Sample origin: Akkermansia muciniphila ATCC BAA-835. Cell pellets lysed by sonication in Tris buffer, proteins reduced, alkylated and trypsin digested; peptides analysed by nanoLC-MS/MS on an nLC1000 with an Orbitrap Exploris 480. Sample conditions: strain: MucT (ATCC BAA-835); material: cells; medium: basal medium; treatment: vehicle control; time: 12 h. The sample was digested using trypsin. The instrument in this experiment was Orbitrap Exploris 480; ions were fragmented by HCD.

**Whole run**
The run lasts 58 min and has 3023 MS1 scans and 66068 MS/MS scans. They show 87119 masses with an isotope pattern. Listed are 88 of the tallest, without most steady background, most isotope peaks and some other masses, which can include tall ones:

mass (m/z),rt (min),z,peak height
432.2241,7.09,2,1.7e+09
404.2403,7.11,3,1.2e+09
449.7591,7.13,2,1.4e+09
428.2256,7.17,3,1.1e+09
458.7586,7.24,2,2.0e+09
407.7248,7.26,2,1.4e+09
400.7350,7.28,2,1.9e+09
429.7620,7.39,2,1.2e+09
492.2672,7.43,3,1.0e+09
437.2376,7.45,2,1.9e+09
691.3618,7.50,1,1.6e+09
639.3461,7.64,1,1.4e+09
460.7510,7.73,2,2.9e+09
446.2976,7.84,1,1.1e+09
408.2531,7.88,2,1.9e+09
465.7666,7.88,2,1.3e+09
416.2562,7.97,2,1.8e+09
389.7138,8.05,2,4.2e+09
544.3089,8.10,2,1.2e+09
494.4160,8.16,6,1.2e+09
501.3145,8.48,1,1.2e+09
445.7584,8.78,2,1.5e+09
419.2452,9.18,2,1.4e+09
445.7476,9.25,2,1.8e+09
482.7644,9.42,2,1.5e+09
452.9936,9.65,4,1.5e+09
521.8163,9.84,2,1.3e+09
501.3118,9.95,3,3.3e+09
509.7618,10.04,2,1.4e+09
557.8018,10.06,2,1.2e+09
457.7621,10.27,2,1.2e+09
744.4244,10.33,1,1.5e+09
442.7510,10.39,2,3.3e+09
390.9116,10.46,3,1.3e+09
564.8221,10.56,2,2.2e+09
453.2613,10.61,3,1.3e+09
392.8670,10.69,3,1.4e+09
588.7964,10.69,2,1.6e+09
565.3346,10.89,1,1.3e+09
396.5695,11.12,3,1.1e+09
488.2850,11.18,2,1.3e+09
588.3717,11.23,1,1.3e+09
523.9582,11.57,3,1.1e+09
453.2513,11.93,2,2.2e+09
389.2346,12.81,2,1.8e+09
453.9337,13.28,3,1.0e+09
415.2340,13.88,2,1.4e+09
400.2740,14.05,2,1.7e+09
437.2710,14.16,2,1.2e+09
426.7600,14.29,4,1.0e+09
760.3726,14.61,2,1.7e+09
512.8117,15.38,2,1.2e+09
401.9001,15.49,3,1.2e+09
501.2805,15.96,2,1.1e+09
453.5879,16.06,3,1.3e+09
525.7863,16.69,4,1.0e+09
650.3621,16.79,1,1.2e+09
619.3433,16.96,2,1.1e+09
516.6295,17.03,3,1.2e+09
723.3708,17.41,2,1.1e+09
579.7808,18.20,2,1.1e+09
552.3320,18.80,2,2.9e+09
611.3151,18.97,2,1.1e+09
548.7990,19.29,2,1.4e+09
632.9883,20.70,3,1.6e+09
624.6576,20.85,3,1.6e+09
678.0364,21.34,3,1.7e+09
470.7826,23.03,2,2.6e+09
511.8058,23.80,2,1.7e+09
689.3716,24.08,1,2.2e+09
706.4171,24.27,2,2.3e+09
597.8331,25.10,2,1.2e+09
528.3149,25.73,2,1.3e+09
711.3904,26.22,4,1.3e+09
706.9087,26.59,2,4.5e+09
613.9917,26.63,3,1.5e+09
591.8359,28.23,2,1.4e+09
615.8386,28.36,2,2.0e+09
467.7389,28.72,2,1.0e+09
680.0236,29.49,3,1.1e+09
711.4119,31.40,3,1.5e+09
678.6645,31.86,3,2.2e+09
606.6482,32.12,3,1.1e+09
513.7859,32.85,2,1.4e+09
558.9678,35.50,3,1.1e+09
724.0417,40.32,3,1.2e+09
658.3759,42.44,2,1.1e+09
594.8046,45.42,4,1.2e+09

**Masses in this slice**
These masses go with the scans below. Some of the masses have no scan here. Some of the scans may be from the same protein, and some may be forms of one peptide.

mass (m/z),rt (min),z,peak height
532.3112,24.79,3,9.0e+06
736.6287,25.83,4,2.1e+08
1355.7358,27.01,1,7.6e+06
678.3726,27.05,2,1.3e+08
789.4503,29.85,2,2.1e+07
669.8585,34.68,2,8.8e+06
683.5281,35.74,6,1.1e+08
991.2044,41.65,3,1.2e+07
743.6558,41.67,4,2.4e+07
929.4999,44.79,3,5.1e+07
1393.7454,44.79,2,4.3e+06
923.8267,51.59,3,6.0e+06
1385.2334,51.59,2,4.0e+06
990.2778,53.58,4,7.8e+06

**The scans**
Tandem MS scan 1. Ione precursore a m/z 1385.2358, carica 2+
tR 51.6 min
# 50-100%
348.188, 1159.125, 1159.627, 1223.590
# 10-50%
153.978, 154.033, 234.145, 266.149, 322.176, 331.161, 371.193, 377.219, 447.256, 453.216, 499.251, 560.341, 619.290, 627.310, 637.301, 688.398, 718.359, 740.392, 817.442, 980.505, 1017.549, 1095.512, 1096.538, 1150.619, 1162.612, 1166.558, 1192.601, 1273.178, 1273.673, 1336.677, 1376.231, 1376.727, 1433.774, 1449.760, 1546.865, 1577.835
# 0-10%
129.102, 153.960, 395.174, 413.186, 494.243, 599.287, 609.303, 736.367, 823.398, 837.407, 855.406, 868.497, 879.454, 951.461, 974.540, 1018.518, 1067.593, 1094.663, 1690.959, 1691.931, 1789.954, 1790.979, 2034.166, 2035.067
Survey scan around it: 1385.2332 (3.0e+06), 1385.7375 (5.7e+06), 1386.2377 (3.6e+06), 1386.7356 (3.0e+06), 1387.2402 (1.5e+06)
Proposed peptide: (pyro)-QLPMPSVSGAQIKLLGADYEQLVNSK
Confidence in the match: firm, 99%
Matched peaks: y1-H2O at 129.102, y2 at 234.145, b3 at 322.176, y3-NH3 at 331.161, y3 at 348.188, int EQL at 371.193, int PMPS at 413.186, y4 at 447.256, b4 at 453.216, int PSVSGA at 499.251, y5 at 560.341, int PMPSVS at 599.287, a6 at 609.303, b6-H2O at 619.290, b6 at 637.301, y6 at 688.398, b7-H2O at 718.359, b7 at 736.367, y7 at 817.442, b8 at 823.398, b10 at 951.461, y8 at 980.505, y19^2+ at 1017.549, y22-NH3^2+ at 1150.619, y22^2+ at 1159.125, y22^2+ isotope at 1159.627, y10 at 1166.558, b12 at 1192.601, y11 at 1223.590, y24^2+ at 1273.178, y24^2+ isotope at 1273.673, y12 at 1336.677, precursor-H2O^2+ at 1376.231, precursor-NH3^2+ at 1376.727, b14 at 1433.774, y13 at 1449.760, b15 at 1546.865, b18 at 1789.954

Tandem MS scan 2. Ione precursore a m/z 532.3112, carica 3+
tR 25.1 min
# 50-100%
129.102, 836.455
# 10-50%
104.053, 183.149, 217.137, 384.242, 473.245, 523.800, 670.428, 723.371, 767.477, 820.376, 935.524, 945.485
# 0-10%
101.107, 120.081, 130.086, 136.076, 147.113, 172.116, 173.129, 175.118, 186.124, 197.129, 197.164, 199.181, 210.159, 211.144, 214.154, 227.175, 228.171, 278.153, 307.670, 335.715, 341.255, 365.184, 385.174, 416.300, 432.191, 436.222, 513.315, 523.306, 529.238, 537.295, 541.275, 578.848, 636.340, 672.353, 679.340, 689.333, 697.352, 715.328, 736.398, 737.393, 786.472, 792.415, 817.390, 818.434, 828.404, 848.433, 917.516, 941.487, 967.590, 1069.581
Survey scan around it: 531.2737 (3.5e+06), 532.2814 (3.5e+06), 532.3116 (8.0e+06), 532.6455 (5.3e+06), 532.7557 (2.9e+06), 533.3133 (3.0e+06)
Proposed peptide: QIADSLSIPPVKAGAK
Confidence in the match: good, 90%
Matched peaks: immonium K at 101.107, y1-H2O at 129.102, y1-NH3 at 130.086, y1 at 147.113, a2 at 214.154, y7^2+ at 335.715, y8^2+ at 384.242, y7 at 670.428, b7-H2O at 697.352, y8 at 767.477, y10 at 967.590

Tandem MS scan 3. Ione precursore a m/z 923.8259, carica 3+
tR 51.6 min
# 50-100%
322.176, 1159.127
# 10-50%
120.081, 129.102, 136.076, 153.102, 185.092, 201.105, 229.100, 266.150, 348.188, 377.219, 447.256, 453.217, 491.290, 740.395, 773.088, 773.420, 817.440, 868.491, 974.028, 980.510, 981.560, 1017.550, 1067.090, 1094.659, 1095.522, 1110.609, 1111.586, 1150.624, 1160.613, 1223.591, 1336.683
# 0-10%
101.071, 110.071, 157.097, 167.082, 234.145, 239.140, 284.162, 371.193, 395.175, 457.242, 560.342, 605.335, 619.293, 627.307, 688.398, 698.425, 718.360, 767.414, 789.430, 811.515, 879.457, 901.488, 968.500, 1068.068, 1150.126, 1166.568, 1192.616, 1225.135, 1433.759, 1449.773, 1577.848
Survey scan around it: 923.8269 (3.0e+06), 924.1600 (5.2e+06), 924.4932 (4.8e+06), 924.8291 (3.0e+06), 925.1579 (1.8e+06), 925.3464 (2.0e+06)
Same neutral mass as scan 1, in a different charge state and at about the same time. Recurring here: scan 1's y7, y8, y10, y11, y12, y13, y19^2+ and y22^2+.
Proposed peptide: (pyro)-QLPMPSVSGAQIKLLGADYEQLVNSK
Confidence in the match: firm, 99%
Matched peaks: immonium Q at 101.071, y1-H2O at 129.102, immonium Y at 136.076, int PS-CO at 157.097, int PS-H2O at 167.082, int PS at 185.092, int PM-CO at 201.105, int PM at 229.100, y2 at 234.145, int PSV-H2O at 266.150, int PSV at 284.162, b3 at 322.176, y3 at 348.188, int EQL at 371.193, y4 at 447.256, b4 at 453.217, y5 at 560.342, b6-H2O at 619.293, y6 at 688.398, b7-H2O at 718.360, y14^2+ at 789.430, y7 at 817.440, y16-NH3^2+ at 901.488, b19-NH3^2+ at 968.500, y18^2+ at 974.028, y8 at 980.510, y19^2+ at 1017.550, y20^2+ at 1067.090, y9 at 1095.522, y21^2+ at 1110.609, y22-H2O^2+ at 1150.126, y22-NH3^2+ at 1150.624, y22^2+ at 1159.127, y10 at 1166.568, b12 at 1192.616, y11 at 1223.591, y12 at 1336.683, y13 at 1449.773, y14 at 1577.848

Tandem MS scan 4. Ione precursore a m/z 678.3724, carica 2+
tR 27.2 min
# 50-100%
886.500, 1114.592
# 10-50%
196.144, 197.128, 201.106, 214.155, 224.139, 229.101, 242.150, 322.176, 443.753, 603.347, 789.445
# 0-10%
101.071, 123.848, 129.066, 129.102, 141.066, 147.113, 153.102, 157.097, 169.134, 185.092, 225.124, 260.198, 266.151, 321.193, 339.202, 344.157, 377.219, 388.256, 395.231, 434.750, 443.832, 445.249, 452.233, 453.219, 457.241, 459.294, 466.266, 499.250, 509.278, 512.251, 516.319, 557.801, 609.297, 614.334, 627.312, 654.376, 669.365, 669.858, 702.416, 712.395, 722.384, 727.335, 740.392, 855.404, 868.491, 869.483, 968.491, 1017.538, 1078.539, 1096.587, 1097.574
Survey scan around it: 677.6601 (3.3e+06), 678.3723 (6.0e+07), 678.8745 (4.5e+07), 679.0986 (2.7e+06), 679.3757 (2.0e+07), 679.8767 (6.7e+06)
Proposed peptide: QLPMPSVSGAQIK
Confidence in the match: firm, 99%
Matched peaks: a1 at 101.071, int GA at 129.066, y1-H2O at 129.102, y1 at 147.113, int PS-CO at 157.097, int PS at 185.092, int PM-CO at 201.106, a2 at 214.155, b2-H2O at 224.139, b2-NH3 at 225.124, int PM at 229.101, b2 at 242.150, y2 at 260.198, b3-H2O at 321.193, b3-NH3 at 322.176, b3 at 339.202, int SGAQ at 344.157, y3 at 388.256, y8^2+ at 395.231, y9-H2O^2+ at 434.750, y9^2+ at 443.753, b4-H2O at 452.233, b4-NH3 at 453.219, y4 at 459.294, int PSVSGA at 499.250, y10^2+ at 509.278, int PMPSV at 512.251, y5 at 516.319, y11^2+ at 557.801, y6 at 603.347, y12^2+ at 614.334, precursor-H2O^2+ at 669.365, precursor-NH3^2+ at 669.858, y7 at 702.416, y8 at 789.445, y9-H2O at 868.491, y9-NH3 at 869.483, y9 at 886.500, b10 at 968.491, y10 at 1017.538, b11-H2O at 1078.539, y11-H2O at 1096.587, y11-NH3 at 1097.574, y11 at 1114.592

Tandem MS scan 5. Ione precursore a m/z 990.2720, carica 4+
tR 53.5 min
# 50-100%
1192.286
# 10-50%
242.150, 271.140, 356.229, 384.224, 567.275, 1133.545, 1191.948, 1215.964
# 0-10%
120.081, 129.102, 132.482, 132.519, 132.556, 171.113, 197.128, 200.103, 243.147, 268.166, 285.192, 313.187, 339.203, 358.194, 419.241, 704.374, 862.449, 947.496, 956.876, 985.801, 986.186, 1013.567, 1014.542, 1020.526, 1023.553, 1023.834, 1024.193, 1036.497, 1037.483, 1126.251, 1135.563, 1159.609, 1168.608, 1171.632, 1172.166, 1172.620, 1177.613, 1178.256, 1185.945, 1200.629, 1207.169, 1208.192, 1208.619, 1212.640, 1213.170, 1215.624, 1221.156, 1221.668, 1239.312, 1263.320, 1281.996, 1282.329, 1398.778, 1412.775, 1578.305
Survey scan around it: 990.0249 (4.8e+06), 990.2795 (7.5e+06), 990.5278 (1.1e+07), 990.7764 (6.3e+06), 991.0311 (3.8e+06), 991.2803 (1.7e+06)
Proposed peptide: none found

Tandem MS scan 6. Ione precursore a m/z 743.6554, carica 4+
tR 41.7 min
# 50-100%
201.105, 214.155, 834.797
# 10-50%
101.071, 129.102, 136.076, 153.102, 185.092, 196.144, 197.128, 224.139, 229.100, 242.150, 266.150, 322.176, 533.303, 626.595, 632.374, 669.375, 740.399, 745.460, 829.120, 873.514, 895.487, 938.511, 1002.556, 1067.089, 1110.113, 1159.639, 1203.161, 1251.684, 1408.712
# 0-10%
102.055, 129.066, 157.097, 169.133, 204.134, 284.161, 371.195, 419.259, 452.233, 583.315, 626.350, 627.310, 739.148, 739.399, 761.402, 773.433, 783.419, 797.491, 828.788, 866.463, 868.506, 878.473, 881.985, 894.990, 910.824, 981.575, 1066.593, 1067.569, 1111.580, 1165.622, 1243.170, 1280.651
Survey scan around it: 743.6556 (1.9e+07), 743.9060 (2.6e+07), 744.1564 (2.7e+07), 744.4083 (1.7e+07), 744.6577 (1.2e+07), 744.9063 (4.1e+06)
Relative to scan 4, this peptide measures about 1615.86 Da heavier. Recurring here: that scan's b2. Shifted by that mass, divided by the ion's charge: scan 4's y8^2+ to 1203.161 (y23^2+ here), y9^2+ to 1251.684 (y24^2+ here).
Proposed peptide: QLPMPSVSGAQIKLLGADYEQLVNSKGK
Confidence in the match: firm, 99%
Matched peaks: a1 at 101.071, immonium E at 102.055, int GA at 129.066, y1-H2O at 129.102, immonium Y at 136.076, int PS-CO at 157.097, int PS at 185.092, int PM-CO at 201.105, y2 at 204.134, a2 at 214.155, b2-H2O at 224.139, int PM at 229.100, b2 at 242.150, int PSV-H2O at 266.150, int PSV at 284.161, b3-NH3 at 322.176, int EQL at 371.195, y4 at 419.259, b4-H2O at 452.233, y5 at 533.303, y10^2+ at 583.315, y6 at 632.374, b13^2+ at 669.375, precursor-H2O^4+ at 739.148, precursor-NH3^4+ at 739.399, y21^3+ at 740.399, y7 at 745.460, y14^2+ at 761.402, y22^3+ at 773.433, y24^3+ at 834.797, y8 at 873.514, y25^3+ at 878.473, y16^2+ at 881.985, b18-H2O^2+ at 894.990, b18-NH3^2+ at 895.487, y26^3+ at 910.824, y9 at 1002.556, y20^2+ at 1066.593, y20^2+ isotope at 1067.089, y21^2+ at 1110.113, y22^2+ at 1159.639, y10 at 1165.622, y23^2+ at 1203.161, y24-NH3^2+ at 1243.170, y24^2+ at 1251.684, y11 at 1280.651, y13 at 1408.712

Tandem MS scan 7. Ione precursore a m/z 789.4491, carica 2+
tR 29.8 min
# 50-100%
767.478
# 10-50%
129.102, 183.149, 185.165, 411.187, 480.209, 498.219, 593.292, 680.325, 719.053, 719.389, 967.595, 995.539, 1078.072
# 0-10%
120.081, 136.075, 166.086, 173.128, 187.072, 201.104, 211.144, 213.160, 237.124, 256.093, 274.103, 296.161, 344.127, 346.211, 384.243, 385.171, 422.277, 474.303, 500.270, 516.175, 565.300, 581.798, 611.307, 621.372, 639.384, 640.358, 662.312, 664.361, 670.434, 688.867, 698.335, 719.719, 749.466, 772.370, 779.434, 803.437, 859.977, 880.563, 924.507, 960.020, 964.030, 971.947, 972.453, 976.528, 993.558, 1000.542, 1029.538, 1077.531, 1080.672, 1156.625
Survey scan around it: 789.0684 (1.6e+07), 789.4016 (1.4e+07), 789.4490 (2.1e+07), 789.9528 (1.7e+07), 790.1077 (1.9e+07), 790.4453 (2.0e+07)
Against scan 2, this peptide measures about 17.03 Da lighter. Shared peaks include that scan's y7, y8, y8^2+ and y10.
Proposed peptide: (pyro)-QIADSLSIPPVKAGAK
Confidence in the match: firm, 99%
Matched peaks: y1-H2O at 129.102, int IP-CO at 183.149, int AD at 187.072, int IP at 211.144, int ADS-H2O at 256.093, int ADS at 274.103, b3 at 296.161, y4 at 346.211, y8^2+ at 384.243, b4 at 411.187, int PPVK at 422.277, y5 at 474.303, b5-H2O at 480.209, b5 at 498.219, b6-H2O at 593.292, b6 at 611.307, y7 at 670.434, b7-H2O at 680.325, b7 at 698.335, y8 at 767.478, y9 at 880.563, y10 at 967.595, y11 at 1080.672

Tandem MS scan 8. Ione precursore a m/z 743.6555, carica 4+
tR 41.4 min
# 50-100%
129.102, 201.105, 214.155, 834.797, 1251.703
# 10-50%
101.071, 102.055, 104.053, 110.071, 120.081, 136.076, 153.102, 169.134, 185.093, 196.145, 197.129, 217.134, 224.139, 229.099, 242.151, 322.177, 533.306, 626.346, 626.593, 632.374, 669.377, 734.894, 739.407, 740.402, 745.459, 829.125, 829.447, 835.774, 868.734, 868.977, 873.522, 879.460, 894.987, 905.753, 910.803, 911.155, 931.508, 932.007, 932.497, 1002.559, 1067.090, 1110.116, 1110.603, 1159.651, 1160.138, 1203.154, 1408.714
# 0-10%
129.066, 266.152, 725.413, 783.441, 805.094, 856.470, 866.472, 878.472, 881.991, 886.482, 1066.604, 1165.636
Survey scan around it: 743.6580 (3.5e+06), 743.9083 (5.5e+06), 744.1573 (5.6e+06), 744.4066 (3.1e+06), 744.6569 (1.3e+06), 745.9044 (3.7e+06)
Same precursor as scan 6 and at about the same time. Recurring here: scan 6's y20^2+, y21^2+, y21^3+, y22^2+, y23^2+, y24^2+, y24^3+ and y25^3+.
Proposed peptide: QLPMPSVSGAQIKLLGADYEQLVNSKGK
Confidence in the match: firm, 99%
Matched peaks: a1 at 101.071, immonium E at 102.055, immonium M at 104.053, int GA at 129.066, y1-H2O at 129.102, immonium Y at 136.076, int PS at 185.093, int PM-CO at 201.105, a2 at 214.155, b2-H2O at 224.139, int PM at 229.099, b2 at 242.151, b3-NH3 at 322.177, y5 at 533.306, y6 at 632.374, b13^2+ at 669.377, precursor-NH3^4+ at 739.407, y21^3+ at 740.402, y7 at 745.459, y24^3+ at 834.797, y8 at 873.522, y25^3+ at 878.472, y16^2+ at 881.991, b18-H2O^2+ at 894.987, y9 at 1002.559, y20^2+ at 1066.604, y21^2+ at 1110.116, y22^2+ at 1159.651, y10 at 1165.636, y23^2+ at 1203.154, y24^2+ at 1251.703, y13 at 1408.714

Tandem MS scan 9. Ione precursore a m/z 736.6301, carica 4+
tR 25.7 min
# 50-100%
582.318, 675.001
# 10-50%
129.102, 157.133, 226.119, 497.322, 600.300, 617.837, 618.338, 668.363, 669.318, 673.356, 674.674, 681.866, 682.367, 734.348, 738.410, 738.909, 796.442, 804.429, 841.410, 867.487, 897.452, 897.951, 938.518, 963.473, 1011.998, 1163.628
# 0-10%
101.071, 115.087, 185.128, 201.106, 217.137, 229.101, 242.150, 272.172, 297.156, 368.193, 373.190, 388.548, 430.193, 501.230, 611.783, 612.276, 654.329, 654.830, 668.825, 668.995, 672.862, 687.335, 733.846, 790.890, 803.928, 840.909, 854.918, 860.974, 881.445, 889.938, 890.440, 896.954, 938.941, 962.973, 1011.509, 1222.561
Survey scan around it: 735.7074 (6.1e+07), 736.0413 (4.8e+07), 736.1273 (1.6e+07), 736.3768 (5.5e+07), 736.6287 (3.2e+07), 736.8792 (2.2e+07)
Proposed peptide: DGKEAVSKDYEIMLKAPNASQGNPKPR
Confidence in the match: good, 90%
Matched peaks: immonium Q at 101.071, y2 at 272.172, b4 at 430.193, y4 at 497.322, b5 at 501.230, b6 at 600.300, b11^2+ at 611.783, b7-H2O at 669.318, b7 at 687.335, b13^2+ at 733.846, b13^2+ isotope at 734.348, y7 at 796.442, b16-NH3^2+ at 881.445, b11 at 1222.561

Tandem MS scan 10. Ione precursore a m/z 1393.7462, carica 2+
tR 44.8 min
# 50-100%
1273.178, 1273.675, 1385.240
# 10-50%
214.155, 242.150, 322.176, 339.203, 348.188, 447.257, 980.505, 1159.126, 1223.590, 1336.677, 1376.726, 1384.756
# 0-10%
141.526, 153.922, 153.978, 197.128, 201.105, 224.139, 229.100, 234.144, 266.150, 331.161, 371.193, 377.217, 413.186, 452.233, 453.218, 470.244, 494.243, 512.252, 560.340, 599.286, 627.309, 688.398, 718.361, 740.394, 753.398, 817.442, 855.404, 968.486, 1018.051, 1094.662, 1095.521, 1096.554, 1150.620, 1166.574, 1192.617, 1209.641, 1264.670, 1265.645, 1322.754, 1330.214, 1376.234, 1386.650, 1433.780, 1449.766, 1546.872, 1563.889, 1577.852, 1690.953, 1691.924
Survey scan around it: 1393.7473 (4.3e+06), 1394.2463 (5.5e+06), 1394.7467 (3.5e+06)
Relative to scan 1, this peptide measures about 17.02 Da heavier. Shared peaks include that scan's y7, y8, y10, y11, y12, y13, y22^2+ and y24^2+. Shifted by that mass: that scan's b3 to 339.203, b4 to 470.244, b7 to 753.398, b10 to 968.486, b12 to 1209.641.
Proposed peptide: QLPMPSVSGAQIKLLGADYEQLVNSK
Confidence in the match: firm, 99%
Matched peaks: int PM-CO at 201.105, a2 at 214.155, b2-H2O at 224.139, int PM at 229.100, y2 at 234.144, b2 at 242.150, b3-NH3 at 322.176, y3-NH3 at 331.161, b3 at 339.203, y3 at 348.188, int EQL at 371.193, int PMPS at 413.186, y4 at 447.257, b4-H2O at 452.233, b4-NH3 at 453.218, b4 at 470.244, int PMPSV at 512.252, y5 at 560.340, int PMPSVS at 599.286, y6 at 688.398, b7 at 753.398, y7 at 817.442, b10 at 968.486, y8 at 980.505, b11 at 1096.554, y22-NH3^2+ at 1150.620, y22^2+ at 1159.126, y10 at 1166.574, b12-NH3 at 1192.617, b12 at 1209.641, y11 at 1223.590, y24-NH3^2+ at 1264.670, y24^2+ at 1273.178, y24^2+ isotope at 1273.675, y12 at 1336.677, precursor-NH3^2+ at 1385.240, b14-NH3 at 1433.780, y13 at 1449.766, b15-NH3 at 1546.872, b15 at 1563.889, y14 at 1577.852, y15 at 1690.953

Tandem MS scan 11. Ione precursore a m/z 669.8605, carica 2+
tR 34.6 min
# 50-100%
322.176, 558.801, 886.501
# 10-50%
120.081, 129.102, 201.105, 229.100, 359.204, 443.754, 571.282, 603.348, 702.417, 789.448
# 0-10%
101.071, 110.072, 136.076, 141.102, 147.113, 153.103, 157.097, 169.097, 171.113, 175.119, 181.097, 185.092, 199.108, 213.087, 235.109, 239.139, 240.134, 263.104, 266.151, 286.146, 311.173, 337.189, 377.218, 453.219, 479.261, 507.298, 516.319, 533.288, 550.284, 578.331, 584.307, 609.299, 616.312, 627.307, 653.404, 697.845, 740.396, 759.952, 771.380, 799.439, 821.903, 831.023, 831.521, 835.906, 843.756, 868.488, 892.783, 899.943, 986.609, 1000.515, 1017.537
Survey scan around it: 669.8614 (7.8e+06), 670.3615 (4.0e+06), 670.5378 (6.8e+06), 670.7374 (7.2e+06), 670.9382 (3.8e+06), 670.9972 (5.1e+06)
Compared with scan 4, this peptide measures about 17.02 Da lighter. Recurring here: that scan's y1, y5, y6, y7, y8, y9, y9^2+ and y10. Shifted by that mass: scan 4's b3 to 322.176.
Proposed peptide: (pyro)-QLPMPSVSGAQIK
Confidence in the match: firm, 99%
Matched peaks: immonium Q at 101.071, y1-H2O at 129.102, y1 at 147.113, int PS-CO at 157.097, int PS at 185.092, int PM-CO at 201.105, int PM at 229.100, b3 at 322.176, y9^2+ at 443.754, b4 at 453.219, y5 at 516.319, y6 at 603.348, y7 at 702.417, y8 at 789.448, y9-H2O at 868.488, y9 at 886.501, y10-NH3 at 1000.515, y10 at 1017.537

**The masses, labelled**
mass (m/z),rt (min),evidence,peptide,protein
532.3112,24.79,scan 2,QIADSLSIPPVKAGAK,Amuc_2136
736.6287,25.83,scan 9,DGKEAVSKDYEIMLKAPNASQGNPKPR,a variant or close relative of Amuc_2136
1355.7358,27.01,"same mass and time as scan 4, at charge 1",QLPMPSVSGAQIK,Amuc_2136
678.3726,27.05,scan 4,QLPMPSVSGAQIK,Amuc_2136
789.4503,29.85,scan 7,(pyro)-QIADSLSIPPVKAGAK,Amuc_2136
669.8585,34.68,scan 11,(pyro)-QLPMPSVSGAQIK,Amuc_2136
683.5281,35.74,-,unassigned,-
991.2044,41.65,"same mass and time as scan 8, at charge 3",QLPMPSVSGAQIKLLGADYEQLVNSKGK,Amuc_2136
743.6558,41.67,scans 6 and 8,QLPMPSVSGAQIKLLGADYEQLVNSKGK,Amuc_2136
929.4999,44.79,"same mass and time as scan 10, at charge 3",QLPMPSVSGAQIKLLGADYEQLVNSK,Amuc_2136
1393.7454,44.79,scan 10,QLPMPSVSGAQIKLLGADYEQLVNSK,Amuc_2136
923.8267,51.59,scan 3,(pyro)-QLPMPSVSGAQIKLLGADYEQLVNSK,Amuc_2136
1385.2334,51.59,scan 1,(pyro)-QLPMPSVSGAQIKLLGADYEQLVNSK,Amuc_2136
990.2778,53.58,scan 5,unassigned,-

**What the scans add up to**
- Scans 1, 2, 3, 4, 6, 7, 8, 9, 10 and 11: 5 peptides of Beta-hexosaminidase Amuc_2136 (Amuc_2136, B2UPR7) or of its close relatives.